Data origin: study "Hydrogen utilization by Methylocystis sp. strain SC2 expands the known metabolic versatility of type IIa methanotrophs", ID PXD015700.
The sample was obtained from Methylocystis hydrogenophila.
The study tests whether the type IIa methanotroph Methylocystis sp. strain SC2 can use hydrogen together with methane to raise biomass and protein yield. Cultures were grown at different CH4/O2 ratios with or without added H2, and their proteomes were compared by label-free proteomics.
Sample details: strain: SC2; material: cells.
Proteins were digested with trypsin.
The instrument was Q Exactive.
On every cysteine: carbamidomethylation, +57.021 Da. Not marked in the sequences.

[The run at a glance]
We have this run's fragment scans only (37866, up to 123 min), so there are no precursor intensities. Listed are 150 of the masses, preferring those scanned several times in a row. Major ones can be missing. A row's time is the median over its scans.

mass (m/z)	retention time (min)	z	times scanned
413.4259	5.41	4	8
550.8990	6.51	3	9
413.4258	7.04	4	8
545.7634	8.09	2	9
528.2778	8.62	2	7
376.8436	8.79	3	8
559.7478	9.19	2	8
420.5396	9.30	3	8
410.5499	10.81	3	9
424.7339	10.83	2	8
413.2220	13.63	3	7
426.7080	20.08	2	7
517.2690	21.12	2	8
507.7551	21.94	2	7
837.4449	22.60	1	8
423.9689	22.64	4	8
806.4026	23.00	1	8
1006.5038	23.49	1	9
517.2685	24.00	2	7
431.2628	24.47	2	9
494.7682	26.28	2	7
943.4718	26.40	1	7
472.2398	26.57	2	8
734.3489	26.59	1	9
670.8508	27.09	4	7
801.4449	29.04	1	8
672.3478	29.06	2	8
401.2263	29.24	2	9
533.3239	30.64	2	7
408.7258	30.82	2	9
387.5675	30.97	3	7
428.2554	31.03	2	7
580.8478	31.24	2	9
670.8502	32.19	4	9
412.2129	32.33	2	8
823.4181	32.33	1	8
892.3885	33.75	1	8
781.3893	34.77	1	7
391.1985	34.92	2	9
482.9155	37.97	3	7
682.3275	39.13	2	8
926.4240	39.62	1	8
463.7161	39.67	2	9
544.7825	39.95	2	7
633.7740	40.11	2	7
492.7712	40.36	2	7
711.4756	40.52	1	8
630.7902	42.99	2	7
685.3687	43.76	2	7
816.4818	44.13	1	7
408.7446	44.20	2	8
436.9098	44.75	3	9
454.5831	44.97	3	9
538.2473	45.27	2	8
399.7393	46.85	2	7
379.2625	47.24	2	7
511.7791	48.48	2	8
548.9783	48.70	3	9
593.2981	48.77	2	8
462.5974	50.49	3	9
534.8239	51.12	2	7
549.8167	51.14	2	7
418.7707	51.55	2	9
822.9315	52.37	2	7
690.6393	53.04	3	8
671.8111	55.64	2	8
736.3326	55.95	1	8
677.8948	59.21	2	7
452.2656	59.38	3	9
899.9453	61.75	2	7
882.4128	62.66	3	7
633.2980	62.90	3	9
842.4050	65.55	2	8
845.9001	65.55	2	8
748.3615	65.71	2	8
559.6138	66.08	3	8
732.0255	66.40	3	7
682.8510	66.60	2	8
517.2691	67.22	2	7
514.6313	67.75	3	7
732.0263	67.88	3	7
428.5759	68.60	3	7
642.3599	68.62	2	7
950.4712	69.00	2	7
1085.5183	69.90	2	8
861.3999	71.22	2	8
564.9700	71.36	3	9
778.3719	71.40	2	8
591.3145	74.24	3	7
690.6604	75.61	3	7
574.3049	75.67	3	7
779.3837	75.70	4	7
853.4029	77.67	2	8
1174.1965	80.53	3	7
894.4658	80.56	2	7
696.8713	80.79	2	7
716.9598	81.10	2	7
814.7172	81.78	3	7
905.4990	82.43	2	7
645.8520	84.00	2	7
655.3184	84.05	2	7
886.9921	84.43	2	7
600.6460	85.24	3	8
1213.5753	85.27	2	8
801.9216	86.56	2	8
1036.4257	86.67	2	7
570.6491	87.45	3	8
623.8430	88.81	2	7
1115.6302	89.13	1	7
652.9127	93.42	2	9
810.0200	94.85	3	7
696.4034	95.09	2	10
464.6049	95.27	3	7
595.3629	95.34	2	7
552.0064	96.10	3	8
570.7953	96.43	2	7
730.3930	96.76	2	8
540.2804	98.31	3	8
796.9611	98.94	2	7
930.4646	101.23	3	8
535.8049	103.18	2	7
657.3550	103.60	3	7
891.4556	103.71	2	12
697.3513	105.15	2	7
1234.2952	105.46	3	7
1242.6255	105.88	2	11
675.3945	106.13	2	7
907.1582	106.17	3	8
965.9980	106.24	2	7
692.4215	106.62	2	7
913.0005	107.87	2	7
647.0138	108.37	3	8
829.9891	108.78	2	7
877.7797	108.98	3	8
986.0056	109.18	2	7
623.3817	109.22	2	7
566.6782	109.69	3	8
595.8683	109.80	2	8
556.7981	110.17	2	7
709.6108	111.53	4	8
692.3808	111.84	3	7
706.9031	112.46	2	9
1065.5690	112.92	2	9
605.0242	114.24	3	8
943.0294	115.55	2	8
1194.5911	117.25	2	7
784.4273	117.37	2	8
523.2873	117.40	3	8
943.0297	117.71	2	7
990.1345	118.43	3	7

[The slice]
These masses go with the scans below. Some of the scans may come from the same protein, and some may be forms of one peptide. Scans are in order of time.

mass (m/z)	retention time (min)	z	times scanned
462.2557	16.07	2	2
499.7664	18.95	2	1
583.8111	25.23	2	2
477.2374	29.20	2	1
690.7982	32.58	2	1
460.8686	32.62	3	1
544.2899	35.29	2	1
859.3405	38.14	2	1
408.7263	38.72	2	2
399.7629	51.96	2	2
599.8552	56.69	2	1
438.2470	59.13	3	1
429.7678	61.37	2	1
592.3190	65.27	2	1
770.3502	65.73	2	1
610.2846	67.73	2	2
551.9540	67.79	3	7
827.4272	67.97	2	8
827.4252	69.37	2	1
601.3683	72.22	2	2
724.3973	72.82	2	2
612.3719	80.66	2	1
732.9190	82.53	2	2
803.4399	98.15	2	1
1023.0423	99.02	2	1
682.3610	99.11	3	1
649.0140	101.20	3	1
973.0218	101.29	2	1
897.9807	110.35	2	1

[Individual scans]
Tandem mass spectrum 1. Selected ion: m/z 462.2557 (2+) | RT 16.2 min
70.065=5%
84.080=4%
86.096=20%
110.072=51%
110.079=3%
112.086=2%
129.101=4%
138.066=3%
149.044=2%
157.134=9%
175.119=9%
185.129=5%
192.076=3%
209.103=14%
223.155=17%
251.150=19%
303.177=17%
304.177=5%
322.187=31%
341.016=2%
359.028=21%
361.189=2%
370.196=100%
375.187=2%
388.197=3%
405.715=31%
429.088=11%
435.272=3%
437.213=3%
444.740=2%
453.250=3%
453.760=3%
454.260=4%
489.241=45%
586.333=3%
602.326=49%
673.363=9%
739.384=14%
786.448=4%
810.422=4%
Candidates:
* IAHLGEQR: 99%
Source protein: Pyruvate kinase (pyk, A0A3G8M4A2, Methylocystis rosea)
Annotated peaks:
86.096 → Imm-L/I
110.072 → Imm-H
112.086 → Imm-R-NH3
157.134 → a2
175.119 → y1
185.129 → b2
209.103 → internal AH
223.155 → internal HL-CO
251.150 → internal HL
303.177 → y2
304.177 → b3-H2O
322.187 → b3
361.189 → y6-H2O++
370.196 → y6++
405.715 → y7++
435.272 → b4
437.213 → internal HLGE
453.250 → precursor-H2O++
489.241 → y4
602.326 → y5
739.384 → y6
810.422 → y7

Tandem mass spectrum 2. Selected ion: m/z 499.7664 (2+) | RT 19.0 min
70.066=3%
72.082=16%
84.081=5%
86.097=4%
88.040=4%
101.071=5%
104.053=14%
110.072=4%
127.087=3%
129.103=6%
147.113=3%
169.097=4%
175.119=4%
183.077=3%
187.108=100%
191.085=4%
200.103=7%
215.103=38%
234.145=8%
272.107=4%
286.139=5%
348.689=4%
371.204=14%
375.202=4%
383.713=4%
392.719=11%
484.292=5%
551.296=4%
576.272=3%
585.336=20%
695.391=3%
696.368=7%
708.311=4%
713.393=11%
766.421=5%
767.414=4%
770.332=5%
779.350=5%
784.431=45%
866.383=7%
Candidates:
* DVAQTLHSK: 99%
Source protein: Pyruvate kinase (pyk, A0A3G8M4A2, Methylocystis rosea)
Annotated peaks:
72.082 → Imm-V
84.081 → Imm-K-NH3
86.097 → Imm-L/I
88.040 → a1
101.071 → Imm-Q
110.072 → Imm-H
129.103 → y1-H2O
147.113 → y1
187.108 → a2
200.103 → internal AQ
215.103 → b2
234.145 → y2
286.139 → b3
348.689 → y6-NH3++
371.204 → y3
383.713 → y7-H2O++
392.719 → y7++
484.292 → y4
585.336 → y5
695.391 → y6-H2O
696.368 → y6-NH3
713.393 → y6
766.421 → y7-H2O
784.431 → y7

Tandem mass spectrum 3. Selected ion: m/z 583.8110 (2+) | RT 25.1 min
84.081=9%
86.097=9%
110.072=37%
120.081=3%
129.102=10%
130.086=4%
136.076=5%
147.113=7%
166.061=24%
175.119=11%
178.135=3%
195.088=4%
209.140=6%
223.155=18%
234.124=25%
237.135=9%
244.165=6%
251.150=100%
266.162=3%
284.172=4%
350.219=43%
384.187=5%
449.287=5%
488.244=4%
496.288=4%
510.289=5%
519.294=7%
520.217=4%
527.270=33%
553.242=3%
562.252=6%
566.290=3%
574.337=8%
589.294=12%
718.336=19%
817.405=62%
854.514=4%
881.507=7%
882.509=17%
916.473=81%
Candidates:
* LHVVETSPER: 99%
Source protein: Pyruvate kinase (pyk, A0A3G8M4A2, Methylocystis rosea)
Annotated peaks:
86.097 → Imm-L/I
110.072 → Imm-H
175.119 → y1
209.140 → internal HV-CO
223.155 → a2
237.135 → internal HV
251.150 → b2
350.219 → b3
384.187 → y3-NH3
449.287 → b4
488.244 → y4
527.270 → y9++
589.294 → y5
718.336 → y6
817.405 → y7
916.473 → y8

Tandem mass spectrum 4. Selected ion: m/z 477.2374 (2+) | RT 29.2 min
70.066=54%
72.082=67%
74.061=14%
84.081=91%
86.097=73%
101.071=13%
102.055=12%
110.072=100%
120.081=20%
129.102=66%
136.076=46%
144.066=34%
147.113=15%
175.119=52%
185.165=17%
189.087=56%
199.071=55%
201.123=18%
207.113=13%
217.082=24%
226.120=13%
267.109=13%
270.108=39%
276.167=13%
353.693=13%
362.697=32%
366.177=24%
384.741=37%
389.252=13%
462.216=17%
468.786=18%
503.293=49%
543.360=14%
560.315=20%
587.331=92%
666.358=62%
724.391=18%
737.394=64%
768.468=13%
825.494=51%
Candidates:
* DTAYNITR: 99%
Source protein: Phosphohydrolase (F7D13_11680, A0ABX6EJK8, Methylocystis rosea)
Annotated peaks:
74.061 → Imm-T
86.097 → Imm-L/I
136.076 → Imm-Y
175.119 → y1
189.087 → a2
199.071 → b2-H2O
217.082 → b2
270.108 → b3-H2O
276.167 → y2
389.252 → y3
503.293 → y4
666.358 → y5
737.394 → y6

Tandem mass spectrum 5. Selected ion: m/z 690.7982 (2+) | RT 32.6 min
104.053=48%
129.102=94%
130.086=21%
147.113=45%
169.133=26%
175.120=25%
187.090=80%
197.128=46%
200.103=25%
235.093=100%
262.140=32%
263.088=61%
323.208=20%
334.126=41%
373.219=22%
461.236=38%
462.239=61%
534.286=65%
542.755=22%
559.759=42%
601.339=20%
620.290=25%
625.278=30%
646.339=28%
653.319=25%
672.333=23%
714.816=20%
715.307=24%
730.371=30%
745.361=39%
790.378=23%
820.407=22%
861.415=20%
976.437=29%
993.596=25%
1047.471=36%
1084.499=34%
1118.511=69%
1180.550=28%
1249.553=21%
Candidates:
* MMAADAHYEVDK: 99%
Source protein: Elongation factor 4 (lepA, A0ABX6EJT7, Methylocystis rosea)
Annotated peaks:
104.053 → Imm-M
129.102 → y1-H2O
130.086 → y1-NH3
147.113 → y1
235.093 → a2
262.140 → y2
263.088 → b2
334.126 → b3
559.759 → y10++
625.278 → y11++
653.319 → y5
790.378 → y6
861.415 → y7
976.437 → y8
1047.471 → y9
1118.511 → y10
1249.553 → y11

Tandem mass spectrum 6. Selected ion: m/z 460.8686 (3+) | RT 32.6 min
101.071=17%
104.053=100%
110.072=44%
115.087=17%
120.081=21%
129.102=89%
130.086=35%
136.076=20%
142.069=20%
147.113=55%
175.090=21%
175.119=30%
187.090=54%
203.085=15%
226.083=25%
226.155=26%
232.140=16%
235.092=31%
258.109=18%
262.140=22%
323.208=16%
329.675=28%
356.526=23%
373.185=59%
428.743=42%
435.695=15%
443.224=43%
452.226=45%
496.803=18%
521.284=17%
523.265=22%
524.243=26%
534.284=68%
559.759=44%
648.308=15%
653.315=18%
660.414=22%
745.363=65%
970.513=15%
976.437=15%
The same neutral mass as scan 5, in a different charge state and at about the same time. Shared peaks include that scan's y1, y2, y5, y8 and y10++.
Candidates:
* MMAADAHYEVDK: 99%
Source protein: Elongation factor 4 (lepA, A0ABX6EJT7, Methylocystis rosea)
Annotated peaks:
104.053 → Imm-M
110.072 → Imm-H
129.102 → y1-H2O
130.086 → y1-NH3
136.076 → Imm-Y
147.113 → y1
235.092 → a2
258.109 → internal AAD
262.140 → y2
524.243 → y9++
559.759 → y10++
653.315 → y5
976.437 → y8

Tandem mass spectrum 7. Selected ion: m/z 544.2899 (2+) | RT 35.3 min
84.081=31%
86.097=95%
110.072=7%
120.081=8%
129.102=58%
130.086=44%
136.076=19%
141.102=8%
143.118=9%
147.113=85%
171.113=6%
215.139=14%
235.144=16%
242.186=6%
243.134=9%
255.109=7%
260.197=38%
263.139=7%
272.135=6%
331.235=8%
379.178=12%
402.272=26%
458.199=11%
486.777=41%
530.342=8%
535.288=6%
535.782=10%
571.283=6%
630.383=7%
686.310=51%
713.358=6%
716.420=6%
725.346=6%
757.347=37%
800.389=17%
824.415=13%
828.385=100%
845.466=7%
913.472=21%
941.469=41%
Candidates:
* DRADLDAALK: 99%
Source protein: Pyruvate kinase (pyk, A0A3G8M4A2, Methylocystis rosea)
Annotated peaks:
84.081 → Imm-K-NH3
86.097 → Imm-L/I
129.102 → y1-H2O
130.086 → y1-NH3
147.113 → y1
242.186 → y2-H2O
255.109 → b2-NH3
260.197 → y2
272.135 → b2
331.235 → y3
379.178 → b7++
402.272 → y4
458.199 → b4
486.777 → y9++
535.288 → precursor-H2O++
535.782 → precursor-NH3++
571.283 → b5
630.383 → y6
686.310 → b6
757.347 → b7
800.389 → a8
828.385 → b8
913.472 → a9
941.469 → b9

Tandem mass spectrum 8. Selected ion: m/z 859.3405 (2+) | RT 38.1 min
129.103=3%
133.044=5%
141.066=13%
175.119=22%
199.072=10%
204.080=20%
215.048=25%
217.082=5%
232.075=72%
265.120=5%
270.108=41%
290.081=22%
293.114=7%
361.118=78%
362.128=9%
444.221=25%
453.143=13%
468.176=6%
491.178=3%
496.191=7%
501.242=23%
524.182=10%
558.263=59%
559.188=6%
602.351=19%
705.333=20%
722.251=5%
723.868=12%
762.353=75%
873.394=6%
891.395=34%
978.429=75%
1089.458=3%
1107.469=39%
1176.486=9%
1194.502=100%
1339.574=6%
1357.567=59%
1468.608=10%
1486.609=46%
Candidates:
* ACEYSESEGFGGPGDR: 99%
Source protein: Pyruvate kinase (pyk, A0A3G8M4A2, Methylocystis rosea)
Annotated peaks:
133.044 → Imm-C(cam)
175.119 → y1
199.072 → internal SE-H2O
204.080 → a2
217.082 → internal SE
232.075 → b2
265.120 → internal EY-CO
270.108 → internal PGD
290.081 → internal CE
293.114 → internal EY
361.118 → b3
444.221 → y4
453.143 → internal CEY
501.242 → y5
524.182 → b4
558.263 → y6
705.333 → y7
722.251 → b6-H2O
762.353 → y8
891.395 → y9
978.429 → y10
1089.458 → y11-H2O
1107.469 → y11
1176.486 → y12-H2O
1194.502 → y12
1357.567 → y13
1468.608 → y14-H2O
1486.609 → y14

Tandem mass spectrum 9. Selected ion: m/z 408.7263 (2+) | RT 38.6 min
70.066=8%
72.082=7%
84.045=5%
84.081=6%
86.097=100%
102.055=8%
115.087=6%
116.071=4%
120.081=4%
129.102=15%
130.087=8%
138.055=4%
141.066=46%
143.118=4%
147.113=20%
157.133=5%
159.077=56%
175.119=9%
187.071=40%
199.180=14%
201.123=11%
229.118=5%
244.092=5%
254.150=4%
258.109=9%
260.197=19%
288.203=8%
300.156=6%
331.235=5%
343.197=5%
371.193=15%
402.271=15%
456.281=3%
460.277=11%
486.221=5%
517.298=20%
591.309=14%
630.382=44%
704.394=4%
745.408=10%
Against scan 7, the neutral mass is about 271.13 Da lighter. Shared peaks include scan 7's y1, y2, y3, y4 and y6. Moved by the same mass: scan 7's b4 to 187.071 (b2 here), b5 to 300.156 (b3 here), b7 to 486.221 (b5 here).
Candidates:
* ADLDAALK: 99%
Source protein: Pyruvate kinase (pyk, A0A3G8M4A2, Methylocystis rosea)
Annotated peaks:
84.081 → Imm-K-NH3
86.097 → Imm-L/I
129.102 → y1-H2O
130.087 → y1-NH3
147.113 → y1
159.077 → a2
187.071 → b2
201.123 → internal DL-CO
229.118 → internal DL
258.109 → internal DAA
260.197 → y2
300.156 → b3
331.235 → y3
371.193 → internal LDAA
402.271 → y4
486.221 → b5
517.298 → y5
630.382 → y6
745.408 → y7

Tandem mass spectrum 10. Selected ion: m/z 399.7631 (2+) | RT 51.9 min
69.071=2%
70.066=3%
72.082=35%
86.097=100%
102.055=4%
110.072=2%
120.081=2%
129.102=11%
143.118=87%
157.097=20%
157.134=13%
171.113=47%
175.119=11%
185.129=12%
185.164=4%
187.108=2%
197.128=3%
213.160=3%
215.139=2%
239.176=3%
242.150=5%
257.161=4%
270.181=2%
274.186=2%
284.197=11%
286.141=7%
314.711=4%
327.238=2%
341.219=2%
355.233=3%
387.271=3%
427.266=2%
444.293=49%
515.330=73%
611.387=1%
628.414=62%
Candidates:
* AVIAGLVR: 99%
Source protein: Pyruvate kinase (pyk, A0A3G8M4A2, Methylocystis rosea)
Annotated peaks:
72.082 → Imm-V
86.097 → Imm-L/I
143.118 → a2
157.134 → internal IA-CO
171.113 → b2
175.119 → y1
185.129 → internal IA
185.164 → internal VI-CO
213.160 → internal VI
242.150 → internal IAG
257.161 → y2-NH3
270.181 → internal GLV
274.186 → y2
284.197 → b3
314.711 → y6++
327.238 → a4
341.219 → internal VIAG
355.233 → b4
387.271 → y3
427.266 → y4-NH3
444.293 → y4
515.330 → y5
611.387 → y6-NH3
628.414 → y6

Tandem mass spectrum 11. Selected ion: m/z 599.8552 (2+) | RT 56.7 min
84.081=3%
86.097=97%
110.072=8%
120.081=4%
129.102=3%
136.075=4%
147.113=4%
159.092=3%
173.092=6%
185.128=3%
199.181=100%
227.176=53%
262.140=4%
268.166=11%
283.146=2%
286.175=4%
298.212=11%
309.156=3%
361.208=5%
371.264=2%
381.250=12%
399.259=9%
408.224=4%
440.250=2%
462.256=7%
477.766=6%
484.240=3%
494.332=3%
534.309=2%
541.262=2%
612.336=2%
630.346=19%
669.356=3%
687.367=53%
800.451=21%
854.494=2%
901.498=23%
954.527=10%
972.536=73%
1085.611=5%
Candidates:
* IIATLGPATVDK: 99%
Source protein: Pyruvate kinase (pyk, A0A3G8M4A2, Methylocystis rosea)
Annotated peaks:
84.081 → Imm-K-NH3
86.097 → Imm-L/I
129.102 → y1-H2O
147.113 → y1
173.092 → internal AT
185.128 → internal IA
199.181 → a2
227.176 → b2
262.140 → y2
268.166 → internal LGP
286.175 → internal IAT
298.212 → b3
361.208 → y3
371.264 → a4
381.250 → b4-H2O
399.259 → b4
462.256 → y4
477.766 → y10-H2O++
484.240 → internal PATVD
494.332 → b5-H2O
534.309 → y11-H2O++
612.336 → y6-H2O
630.346 → y6
669.356 → y7-H2O
687.367 → y7
800.451 → y8
901.498 → y9
954.527 → y10-H2O
972.536 → y10
1085.611 → y11

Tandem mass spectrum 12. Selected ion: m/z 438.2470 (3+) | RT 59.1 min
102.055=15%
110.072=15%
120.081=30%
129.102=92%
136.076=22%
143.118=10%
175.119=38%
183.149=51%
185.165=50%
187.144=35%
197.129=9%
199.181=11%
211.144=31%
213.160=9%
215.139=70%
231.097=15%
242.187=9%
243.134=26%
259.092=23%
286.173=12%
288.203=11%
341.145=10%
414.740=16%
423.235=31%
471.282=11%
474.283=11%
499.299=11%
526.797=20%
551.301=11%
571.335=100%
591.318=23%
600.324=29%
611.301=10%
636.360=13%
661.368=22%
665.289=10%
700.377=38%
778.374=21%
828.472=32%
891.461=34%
Candidates:
* IEEIKEPWIR: 99%
Source protein: a variant or close relative of Elongation factor 4 (lepA, A0ABX6EJT7, Methylocystis rosea)
Annotated peaks:
102.055 → Imm-E
175.119 → y1
215.139 → a2
231.097 → internal EE-CO
242.187 → internal IK
243.134 → b2
259.092 → internal EE
286.173 → y4++
288.203 → y2
414.740 → y6++
471.282 → y7++
474.283 → y3
526.797 → y8-H2O++
571.335 → y4
591.318 → y9-H2O++
600.324 → y9++
700.377 → y5
828.472 → y6

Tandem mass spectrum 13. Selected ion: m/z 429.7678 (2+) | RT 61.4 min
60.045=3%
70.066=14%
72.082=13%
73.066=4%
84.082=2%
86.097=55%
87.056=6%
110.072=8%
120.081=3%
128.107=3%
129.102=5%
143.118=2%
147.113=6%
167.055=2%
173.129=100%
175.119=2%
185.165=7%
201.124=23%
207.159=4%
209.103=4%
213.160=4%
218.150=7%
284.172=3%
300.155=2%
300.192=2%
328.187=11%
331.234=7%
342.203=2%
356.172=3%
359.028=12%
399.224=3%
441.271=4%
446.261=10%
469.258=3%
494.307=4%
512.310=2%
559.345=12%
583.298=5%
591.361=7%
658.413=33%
Candidates:
* SIVIDLAK: 99%
Source protein: Probable septum site-determining protein MinC (minC, A0ABX6EI58, Methylocystis rosea)
Annotated peaks:
60.045 → a1
72.082 → Imm-V
84.082 → Imm-K-NH3
86.097 → Imm-L/I
129.102 → y1-H2O
147.113 → y1
173.129 → a2
185.165 → internal IV-CO
201.124 → b2
213.160 → internal IV
218.150 → y2
300.155 → internal DLA
300.192 → b3
328.187 → internal VID
331.234 → y3
342.203 → internal IDL
441.271 → internal IVID
446.261 → y4
559.345 → y5
658.413 → y6

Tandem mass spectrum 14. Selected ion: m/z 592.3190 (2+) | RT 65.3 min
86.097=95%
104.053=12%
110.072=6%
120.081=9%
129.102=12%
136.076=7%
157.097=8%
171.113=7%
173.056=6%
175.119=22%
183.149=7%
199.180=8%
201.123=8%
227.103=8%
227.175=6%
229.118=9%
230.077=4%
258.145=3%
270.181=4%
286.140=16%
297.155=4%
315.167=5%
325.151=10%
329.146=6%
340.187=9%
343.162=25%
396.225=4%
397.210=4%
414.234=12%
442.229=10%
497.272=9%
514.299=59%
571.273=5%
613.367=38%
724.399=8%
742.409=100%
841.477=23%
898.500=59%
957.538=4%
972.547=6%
Candidates:
* GDLGVEVPLER: 99%
Source protein: Pyruvate kinase (pyk, A0A3G8M4A2, Methylocystis rosea)
Annotated peaks:
86.097 → Imm-L/I
129.102 → internal GV-CO
157.097 → internal GV
171.113 → internal LG
173.056 → b2
175.119 → y1
201.123 → internal DL-CO
229.118 → internal DL
258.145 → a3
270.181 → internal LGV
286.140 → b3
315.167 → a4
325.151 → b4-H2O
340.187 → internal PLE
343.162 → b4
414.234 → a5
442.229 → b5
497.272 → y4-NH3
514.299 → y4
571.273 → b6
613.367 → y5
724.399 → y6-H2O
742.409 → y6
841.477 → y7
898.500 → y8

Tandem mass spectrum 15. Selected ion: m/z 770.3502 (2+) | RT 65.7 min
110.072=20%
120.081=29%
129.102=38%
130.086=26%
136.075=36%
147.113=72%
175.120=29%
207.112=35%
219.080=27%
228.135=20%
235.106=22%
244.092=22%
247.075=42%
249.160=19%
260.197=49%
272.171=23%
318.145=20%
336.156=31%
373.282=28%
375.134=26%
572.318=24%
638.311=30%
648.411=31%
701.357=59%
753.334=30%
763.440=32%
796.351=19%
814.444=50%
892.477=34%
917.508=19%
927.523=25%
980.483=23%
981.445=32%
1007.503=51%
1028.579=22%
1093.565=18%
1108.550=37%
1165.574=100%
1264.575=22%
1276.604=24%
Candidates:
* MDQGTDEDFQILK: 99%
Source protein: Phosphohydrolase (F7D13_11680, A0ABX6EJK8, Methylocystis rosea)
Annotated peaks:
120.081 → Imm-F
129.102 → y1-H2O
130.086 → y1-NH3
147.113 → y1
219.080 → a2
244.092 → internal DQ
247.075 → b2
260.197 → y2
373.282 → y3
375.134 → b3
638.311 → y11-H2O++
648.411 → y5
763.440 → y6
892.477 → y7
1007.503 → y8
1108.550 → y9
1165.574 → y10
1276.604 → y11-NH3

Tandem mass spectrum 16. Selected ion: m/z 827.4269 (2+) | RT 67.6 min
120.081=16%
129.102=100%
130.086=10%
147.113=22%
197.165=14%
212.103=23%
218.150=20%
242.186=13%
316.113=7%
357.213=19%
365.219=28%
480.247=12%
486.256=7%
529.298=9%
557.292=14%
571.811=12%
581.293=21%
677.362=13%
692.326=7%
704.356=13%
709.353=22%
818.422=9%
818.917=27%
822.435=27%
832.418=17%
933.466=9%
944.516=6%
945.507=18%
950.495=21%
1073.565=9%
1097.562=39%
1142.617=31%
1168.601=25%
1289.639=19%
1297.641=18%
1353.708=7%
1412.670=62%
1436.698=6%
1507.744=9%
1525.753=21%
Candidates: not identified

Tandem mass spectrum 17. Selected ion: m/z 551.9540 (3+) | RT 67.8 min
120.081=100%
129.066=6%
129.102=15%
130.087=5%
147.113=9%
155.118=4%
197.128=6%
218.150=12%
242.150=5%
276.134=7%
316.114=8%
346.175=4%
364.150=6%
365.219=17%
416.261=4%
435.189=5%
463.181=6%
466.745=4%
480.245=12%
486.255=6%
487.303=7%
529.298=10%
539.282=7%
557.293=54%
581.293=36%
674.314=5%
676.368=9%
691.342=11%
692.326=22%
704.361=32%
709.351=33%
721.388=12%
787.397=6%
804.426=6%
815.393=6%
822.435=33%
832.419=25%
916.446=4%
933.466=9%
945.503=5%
Candidates:
* GELPN(+0.98)PTSADAIAVAAR: 40%
* GELPNPTSADAIAVAAR with an M+1 precursor: 10%
* LSPEIGFHAIGAGADAK: 10%
Source protein: Pyruvate kinase (pyk, A0A3G8M4A2, Methylocystis rosea), if the peptide is right
Annotated peaks, taking the likeliest candidate:
416.261 → y4
487.303 → y5
692.326 → b7-H2O

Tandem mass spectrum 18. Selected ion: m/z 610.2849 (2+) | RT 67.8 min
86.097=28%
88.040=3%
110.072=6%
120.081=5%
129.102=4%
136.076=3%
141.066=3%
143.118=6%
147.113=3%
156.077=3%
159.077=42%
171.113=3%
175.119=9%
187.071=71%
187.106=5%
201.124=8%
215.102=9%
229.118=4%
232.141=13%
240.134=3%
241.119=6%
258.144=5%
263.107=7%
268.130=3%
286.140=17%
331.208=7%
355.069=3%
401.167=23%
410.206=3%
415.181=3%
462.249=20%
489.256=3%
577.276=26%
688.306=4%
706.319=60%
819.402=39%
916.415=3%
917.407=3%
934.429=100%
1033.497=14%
Candidates:
* DAVDIEDMVGR: 99%
Source protein: Pyruvate kinase (pyk, A0A3G8M4A2, Methylocystis rosea)
Annotated peaks:
86.097 → Imm-L/I
88.040 → a1
143.118 → internal AV-CO
159.077 → a2
171.113 → internal AV
175.119 → y1
187.071 → b2
187.106 → internal VD-CO
201.124 → internal DI-CO
215.102 → internal VD
229.118 → internal DI
232.141 → y2
258.144 → a3
268.130 → b3-H2O
286.140 → b3
331.208 → y3
401.167 → b4
410.206 → y7++
462.249 → y4
577.276 → y5
688.306 → y6-H2O
706.319 → y6
819.402 → y7
916.415 → y8-H2O
917.407 → y8-NH3
934.429 → y8
1033.497 → y9

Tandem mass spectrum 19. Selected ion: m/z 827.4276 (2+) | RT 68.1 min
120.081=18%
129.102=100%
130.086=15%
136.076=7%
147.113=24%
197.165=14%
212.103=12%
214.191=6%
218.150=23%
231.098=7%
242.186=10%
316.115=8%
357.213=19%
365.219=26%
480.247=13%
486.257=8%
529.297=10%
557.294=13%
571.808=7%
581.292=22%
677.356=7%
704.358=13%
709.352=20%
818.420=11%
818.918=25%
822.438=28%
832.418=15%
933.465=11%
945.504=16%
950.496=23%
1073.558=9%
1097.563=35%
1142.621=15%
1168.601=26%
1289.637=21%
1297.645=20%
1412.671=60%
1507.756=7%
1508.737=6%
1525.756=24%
Candidates:
* GELPNPTSADAIAVAAR with an M+1 precursor: 30%
* GELPN(+0.98)PTSADAIAVAAR: 10%
The 1 Da shift has two readings: isotope or deamidation.
Source protein: Pyruvate kinase (pyk, A0A3G8M4A2, Methylocystis rosea), if the peptide is right
Annotated peaks, taking the likeliest candidate:
571.808 → y12++
677.356 → y14++
709.352 → b7
818.420 → precursor-NH3++
818.918 → precursor-NH3++ isotope
1142.621 → y12

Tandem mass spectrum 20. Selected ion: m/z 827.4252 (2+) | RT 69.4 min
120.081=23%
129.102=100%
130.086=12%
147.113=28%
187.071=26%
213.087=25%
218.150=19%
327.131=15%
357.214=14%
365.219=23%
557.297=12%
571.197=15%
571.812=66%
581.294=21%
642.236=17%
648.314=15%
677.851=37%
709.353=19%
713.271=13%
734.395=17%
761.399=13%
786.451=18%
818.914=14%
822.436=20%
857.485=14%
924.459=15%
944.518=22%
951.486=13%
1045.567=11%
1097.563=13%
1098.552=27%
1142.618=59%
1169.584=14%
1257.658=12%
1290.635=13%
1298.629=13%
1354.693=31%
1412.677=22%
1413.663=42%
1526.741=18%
Candidates:
* GELPN(+0.98)PTSADAIAVAAR: 99%
Source protein: Pyruvate kinase (pyk, A0A3G8M4A2, Methylocystis rosea)
Annotated peaks:
187.071 → b2
571.812 → y12++
677.851 → y14++
734.395 → y15++
786.451 → y8
818.914 → precursor-NH3++
857.485 → y9
944.518 → y10
1045.567 → y11
1142.618 → y12
1354.693 → y14

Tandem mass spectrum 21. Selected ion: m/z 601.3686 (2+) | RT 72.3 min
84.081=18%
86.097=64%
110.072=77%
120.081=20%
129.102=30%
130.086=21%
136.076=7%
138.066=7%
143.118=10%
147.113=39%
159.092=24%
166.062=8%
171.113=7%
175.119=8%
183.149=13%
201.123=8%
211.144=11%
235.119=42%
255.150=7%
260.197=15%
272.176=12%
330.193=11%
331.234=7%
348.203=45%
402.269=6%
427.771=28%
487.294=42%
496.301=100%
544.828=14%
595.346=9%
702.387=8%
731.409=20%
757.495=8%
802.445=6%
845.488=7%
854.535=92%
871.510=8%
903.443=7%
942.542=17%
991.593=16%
Candidates:
* LPHPEILAALK: 99%
Source protein: Pyruvate kinase (pyk, A0A3G8M4A2, Methylocystis rosea)
Annotated peaks:
84.081 → Imm-K-NH3
86.097 → Imm-L/I
110.072 → Imm-H
129.102 → y1-H2O
130.086 → y1-NH3
147.113 → y1
183.149 → a2
211.144 → b2
235.119 → internal PH
260.197 → y2
330.193 → b3-H2O
331.234 → y3
348.203 → b3
402.269 → y4
427.771 → y8++
487.294 → y9-H2O++
496.301 → y9++
544.828 → y10++
595.346 → internal PEILAA
854.535 → y8
871.510 → b8
942.542 → b9
991.593 → y9

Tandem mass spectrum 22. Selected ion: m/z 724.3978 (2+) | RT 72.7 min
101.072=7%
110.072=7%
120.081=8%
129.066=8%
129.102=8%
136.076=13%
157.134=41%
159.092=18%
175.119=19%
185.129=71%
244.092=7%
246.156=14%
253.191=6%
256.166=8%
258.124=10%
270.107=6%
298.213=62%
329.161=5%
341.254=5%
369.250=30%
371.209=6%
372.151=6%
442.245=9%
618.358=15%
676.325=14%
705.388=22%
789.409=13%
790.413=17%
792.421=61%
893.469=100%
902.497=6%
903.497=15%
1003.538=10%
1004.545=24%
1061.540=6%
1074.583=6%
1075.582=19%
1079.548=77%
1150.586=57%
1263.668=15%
Candidates: no confident match

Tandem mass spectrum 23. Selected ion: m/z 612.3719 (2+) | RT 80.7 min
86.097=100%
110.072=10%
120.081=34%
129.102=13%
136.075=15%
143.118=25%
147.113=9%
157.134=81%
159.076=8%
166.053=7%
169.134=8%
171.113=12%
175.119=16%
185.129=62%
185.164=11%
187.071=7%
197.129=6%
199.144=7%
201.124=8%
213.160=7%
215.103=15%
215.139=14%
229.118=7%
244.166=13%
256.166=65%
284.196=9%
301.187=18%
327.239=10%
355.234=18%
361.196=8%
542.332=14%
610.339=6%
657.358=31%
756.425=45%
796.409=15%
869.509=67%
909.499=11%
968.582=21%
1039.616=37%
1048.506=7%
Candidates:
* AIAVLVDLQGPK: 99%
Source protein: Pyruvate kinase (pyk, A0A3G8M4A2, Methylocystis rosea)
Annotated peaks:
86.097 → Imm-L/I
129.102 → y1-H2O
143.118 → internal AV-CO
147.113 → y1
157.134 → a2
171.113 → internal AV
185.129 → b2
185.164 → internal VL-CO
201.124 → internal DL-CO
213.160 → internal VL
215.103 → internal VD
229.118 → internal DL
244.166 → y2
256.166 → b3
284.196 → internal IAV
301.187 → y3
327.239 → a4
355.234 → b4
542.332 → y5
657.358 → y6
756.425 → y7
869.509 → y8
968.582 → y9
1039.616 → y10

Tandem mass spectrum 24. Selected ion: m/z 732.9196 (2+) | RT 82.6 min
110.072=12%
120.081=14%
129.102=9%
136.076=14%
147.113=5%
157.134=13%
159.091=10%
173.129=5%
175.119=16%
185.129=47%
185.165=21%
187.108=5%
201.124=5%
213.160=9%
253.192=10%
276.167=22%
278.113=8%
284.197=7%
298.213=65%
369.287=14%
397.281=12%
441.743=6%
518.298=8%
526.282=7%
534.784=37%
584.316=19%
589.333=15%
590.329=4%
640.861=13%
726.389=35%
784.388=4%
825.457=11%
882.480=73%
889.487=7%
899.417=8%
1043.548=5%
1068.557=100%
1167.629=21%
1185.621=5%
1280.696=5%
Candidates:
* LALVWGVHALETR: 99%
Source protein: Pyruvate kinase (pyk, A0A3G8M4A2, Methylocystis rosea)
Annotated peaks:
110.072 → Imm-H
157.134 → a2
159.091 → Imm-W
175.119 → y1
185.129 → b2
185.165 → internal LV-CO
213.160 → internal LV
276.167 → y2
284.197 → internal ALV
298.213 → b3
369.287 → a4
397.281 → b4
441.743 → y8++
518.298 → y4
534.784 → y9++
584.316 → y10++
589.333 → y5
640.861 → y11++
726.389 → y6
825.457 → y7
882.480 → y8
1068.557 → y9
1167.629 → y10

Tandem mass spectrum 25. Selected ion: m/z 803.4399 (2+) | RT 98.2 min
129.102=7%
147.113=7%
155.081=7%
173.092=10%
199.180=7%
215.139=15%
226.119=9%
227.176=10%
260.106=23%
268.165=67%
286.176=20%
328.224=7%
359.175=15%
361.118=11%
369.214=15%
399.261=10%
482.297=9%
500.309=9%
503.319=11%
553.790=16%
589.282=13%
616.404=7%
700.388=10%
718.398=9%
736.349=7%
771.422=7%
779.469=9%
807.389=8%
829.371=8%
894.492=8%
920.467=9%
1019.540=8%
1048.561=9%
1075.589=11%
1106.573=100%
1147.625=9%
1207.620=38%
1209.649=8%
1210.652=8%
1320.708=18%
Candidates:
* ATILTPDDYLGSVLK: 99%
Source protein: Elongation factor 4 (lepA, A0ABX6EJT7, Methylocystis rosea)
Annotated peaks:
129.102 → y1-H2O
147.113 → y1
155.081 → b2-H2O
173.092 → b2
199.180 → internal IL-CO
215.139 → internal TI
227.176 → internal IL
268.165 → b3-H2O
286.176 → b3
328.224 → internal TIL
399.261 → b4
482.297 → b5-H2O
500.309 → b5
503.319 → y5
553.790 → y10++
616.404 → y6
779.469 → y7
894.492 → y8
1106.573 → y10
1207.620 → y11
1320.708 → y12

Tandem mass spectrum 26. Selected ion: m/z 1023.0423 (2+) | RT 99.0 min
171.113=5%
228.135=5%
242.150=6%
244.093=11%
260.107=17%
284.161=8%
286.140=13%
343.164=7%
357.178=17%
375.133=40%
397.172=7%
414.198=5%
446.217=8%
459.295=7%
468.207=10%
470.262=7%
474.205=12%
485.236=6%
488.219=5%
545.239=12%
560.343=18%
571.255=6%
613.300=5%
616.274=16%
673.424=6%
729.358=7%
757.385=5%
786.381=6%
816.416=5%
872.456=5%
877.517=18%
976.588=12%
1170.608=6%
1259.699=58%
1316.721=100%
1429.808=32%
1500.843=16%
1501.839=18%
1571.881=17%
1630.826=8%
Candidates:
* MQDVAALGPGEVGFITAQIK: 99%
Source protein: Elongation factor 4 (lepA, A0ABX6EJT7, Methylocystis rosea)
Annotated peaks:
171.113 → internal VA
242.150 → internal QI
244.093 → internal QD
260.107 → b2
286.140 → internal DVA
343.164 → internal QDV
357.178 → internal DVAA
375.133 → b3
414.198 → internal QDVA
459.295 → y4
474.205 → b4
545.239 → b5
560.343 → y5
616.274 → b6
673.424 → y6
729.358 → b7
786.381 → b8
877.517 → y8
976.588 → y9
1259.699 → y12
1316.721 → y13
1429.808 → y14
1500.843 → y15
1501.839 → y15 isotope
1571.881 → y16

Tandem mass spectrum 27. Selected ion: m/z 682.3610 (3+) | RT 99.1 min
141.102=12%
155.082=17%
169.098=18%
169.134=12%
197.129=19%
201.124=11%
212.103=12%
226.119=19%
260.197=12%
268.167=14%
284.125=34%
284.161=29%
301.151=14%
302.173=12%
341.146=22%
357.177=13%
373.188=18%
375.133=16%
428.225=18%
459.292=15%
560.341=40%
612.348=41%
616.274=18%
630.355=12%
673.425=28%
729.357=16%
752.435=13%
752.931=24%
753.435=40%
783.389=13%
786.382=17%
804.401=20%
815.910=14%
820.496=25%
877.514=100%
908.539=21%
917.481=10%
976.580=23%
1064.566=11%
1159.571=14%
Same neutral mass as scan 26, in a different charge state and at about the same time. Recurring here: scan 26's b6, b7, b8, y4, y5, y6, y8 and y9.
Candidates:
* MQDVAALGPGEVGFITAQIK: 99%
Source protein: Elongation factor 4 (lepA, A0ABX6EJT7, Methylocystis rosea)
Annotated peaks:
212.103 → internal GPG
260.197 → y2
268.167 → internal LGP
284.125 → internal PGE
301.151 → internal TAQ
341.146 → internal GPGE
357.177 → internal DVAA
375.133 → b3
459.292 → y4
560.341 → y5
616.274 → b6
630.355 → y12++
673.425 → y6
729.357 → b7
786.382 → b8
820.496 → y7
877.514 → y8
976.580 → y9

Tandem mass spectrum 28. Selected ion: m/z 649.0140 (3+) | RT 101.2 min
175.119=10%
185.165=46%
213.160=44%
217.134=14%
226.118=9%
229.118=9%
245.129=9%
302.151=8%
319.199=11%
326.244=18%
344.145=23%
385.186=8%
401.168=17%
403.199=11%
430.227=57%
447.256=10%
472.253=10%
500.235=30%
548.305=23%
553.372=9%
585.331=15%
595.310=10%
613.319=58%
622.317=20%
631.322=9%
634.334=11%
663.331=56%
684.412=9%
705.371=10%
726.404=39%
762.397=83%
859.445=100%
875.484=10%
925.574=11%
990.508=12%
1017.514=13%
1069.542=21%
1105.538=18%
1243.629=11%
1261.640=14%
Candidates:
* VIIVAGMPFGTPGATNMIR: 90%
Source protein: Pyruvate kinase (pyk, A0A3G8M4A2, Methylocystis rosea)
Annotated peaks:
175.119 → y1
185.165 → a2
213.160 → b2
217.134 → internal PF-CO
226.118 → internal PGA
245.129 → internal PF
302.151 → internal PFG
326.244 → b3
403.199 → internal PFGT
430.227 → y8++
553.372 → b6
622.317 → y12-H2O++
631.322 → y12++
634.334 → y5
684.412 → b7
705.371 → y6
762.397 → y7
859.445 → y8
1017.514 → y10
1243.629 → y12-H2O
1261.640 → y12

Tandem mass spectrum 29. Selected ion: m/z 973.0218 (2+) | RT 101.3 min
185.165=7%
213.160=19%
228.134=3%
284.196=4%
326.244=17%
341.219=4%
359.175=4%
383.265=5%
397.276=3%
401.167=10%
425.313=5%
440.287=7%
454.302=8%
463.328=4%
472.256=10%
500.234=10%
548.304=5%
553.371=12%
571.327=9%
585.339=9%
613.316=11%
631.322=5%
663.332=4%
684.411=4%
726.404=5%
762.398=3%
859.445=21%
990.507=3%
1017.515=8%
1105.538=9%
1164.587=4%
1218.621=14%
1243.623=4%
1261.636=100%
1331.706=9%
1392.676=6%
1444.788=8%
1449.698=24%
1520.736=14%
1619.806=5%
Same neutral mass as scan 28, at another charge and at about the same time. The peaks in common include scan 28's b3, b6, b7, y7, y8, y10, y12 and y12++.
Candidates:
* VIIVAGMPFGTPGATNMIR: 99%
Source protein: Pyruvate kinase (pyk, A0A3G8M4A2, Methylocystis rosea)
Annotated peaks:
185.165 → a2
213.160 → b2
228.134 → internal VAG
284.196 → internal IVA
326.244 → b3
341.219 → internal IVAG
359.175 → internal NMI
425.313 → b4
553.371 → b6
631.322 → y12++
684.411 → b7
762.398 → y7
859.445 → y8
1017.515 → y10
1164.587 → y11
1243.623 → y12-H2O
1261.636 → y12
1392.676 → y13
1449.698 → y14
1520.736 → y15
1619.806 → y16

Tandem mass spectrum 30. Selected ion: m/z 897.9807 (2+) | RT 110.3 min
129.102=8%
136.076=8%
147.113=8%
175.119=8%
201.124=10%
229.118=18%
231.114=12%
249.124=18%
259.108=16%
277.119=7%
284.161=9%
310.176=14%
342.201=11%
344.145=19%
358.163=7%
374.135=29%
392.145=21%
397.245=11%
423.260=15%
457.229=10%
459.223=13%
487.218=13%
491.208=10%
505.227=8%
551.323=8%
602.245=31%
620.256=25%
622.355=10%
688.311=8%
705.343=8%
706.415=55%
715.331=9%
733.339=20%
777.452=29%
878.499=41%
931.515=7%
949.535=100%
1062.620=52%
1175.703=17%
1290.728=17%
Candidates:
* EFDLDLIATAPSVIYK: 99%
Source protein: Elongation factor 4 (lepA, A0ABX6EJT7, Methylocystis rosea)
Annotated peaks:
129.102 → y1-H2O
136.076 → Imm-Y
147.113 → y1
201.124 → internal DL-CO
229.118 → internal DL
249.124 → a2
259.108 → b2-H2O
277.119 → b2
284.161 → internal PSV
310.176 → y2
342.201 → internal LDL
344.145 → internal DLD
374.135 → b3-H2O
392.145 → b3
397.245 → internal PSVI
423.260 → y3
457.229 → internal DLDL
487.218 → b4-H2O
505.227 → b4
602.245 → b5-H2O
620.256 → b5
705.343 → a6
706.415 → y6
715.331 → b6-H2O
733.339 → b6
777.452 → y7
878.499 → y8
949.535 → y9
1062.620 → y10
1175.703 → y11
1290.728 → y12

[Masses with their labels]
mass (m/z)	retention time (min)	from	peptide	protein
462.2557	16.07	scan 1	IAHLGEQR	pyk
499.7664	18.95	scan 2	DVAQTLHSK	pyk
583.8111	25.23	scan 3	LHVVETSPER	pyk
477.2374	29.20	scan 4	DTAYNITR	Phosphohydrolase (A0ABX6EJK8)
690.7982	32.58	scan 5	MMAADAHYEVDK	lepA
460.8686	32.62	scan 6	MMAADAHYEVDK	lepA
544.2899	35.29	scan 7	DRADLDAALK	pyk
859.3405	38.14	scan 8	ACEYSESEGFGGPGDR	pyk
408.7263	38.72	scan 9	ADLDAALK	pyk
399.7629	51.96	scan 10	AVIAGLVR	pyk
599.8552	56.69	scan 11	IIATLGPATVDK	pyk
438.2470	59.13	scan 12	IEEIKEPWIR	a variant or close relative of lepA
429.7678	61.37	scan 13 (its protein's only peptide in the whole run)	SIVIDLAK	minC (rests on one peptide)
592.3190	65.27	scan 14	GDLGVEVPLER	pyk
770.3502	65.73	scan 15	MDQGTDEDFQILK	Phosphohydrolase (A0ABX6EJK8)
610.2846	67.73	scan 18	DAVDIEDMVGR	pyk
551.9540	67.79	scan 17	GELPN(+0.98)PTSADAIAVAAR (only a guess)	pyk, if the peptide is right
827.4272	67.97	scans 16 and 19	GELPNPTSADAIAVAAR with an M+1 precursor (only a guess)	pyk, if the peptide is right
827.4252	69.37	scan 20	GELPN(+0.98)PTSADAIAVAAR	pyk
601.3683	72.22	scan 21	LPHPEILAALK	pyk
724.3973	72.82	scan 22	unlabelled	-
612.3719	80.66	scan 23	AIAVLVDLQGPK	pyk
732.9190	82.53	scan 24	LALVWGVHALETR	pyk
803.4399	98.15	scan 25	ATILTPDDYLGSVLK	lepA
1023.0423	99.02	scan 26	MQDVAALGPGEVGFITAQIK	lepA
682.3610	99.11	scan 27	MQDVAALGPGEVGFITAQIK	lepA
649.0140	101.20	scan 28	VIIVAGMPFGTPGATNMIR	pyk
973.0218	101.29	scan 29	VIIVAGMPFGTPGATNMIR	pyk
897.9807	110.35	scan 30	EFDLDLIATAPSVIYK	lepA

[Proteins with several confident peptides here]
- Scans 1, 2, 3, 7, 8, 9, 10, 11, 14, 18, 20, 21, 23, 24, 28 and 29: 15 peptides of Pyruvate kinase (pyk, A0A3G8M4A2, Methylocystis rosea). These scans cover residues 9-28, 63-74, 109-119, 133-142, 175-184, 242-252, 347-372 and 409-475 of its 480 residues. Scans 17 and 19 may belong here too.
- Scans 4 and 15: 2 peptides of Phosphohydrolase (F7D13_11680, A0ABX6EJK8, Methylocystis rosea). These scans cover residues 9-21 and 45-52 of its 183 residues.
- Scans 5, 6, 12, 25, 26, 27 and 30: 5 peptides of Elongation factor 4 (lepA, A0ABX6EJT7, Methylocystis rosea) or of its close relatives.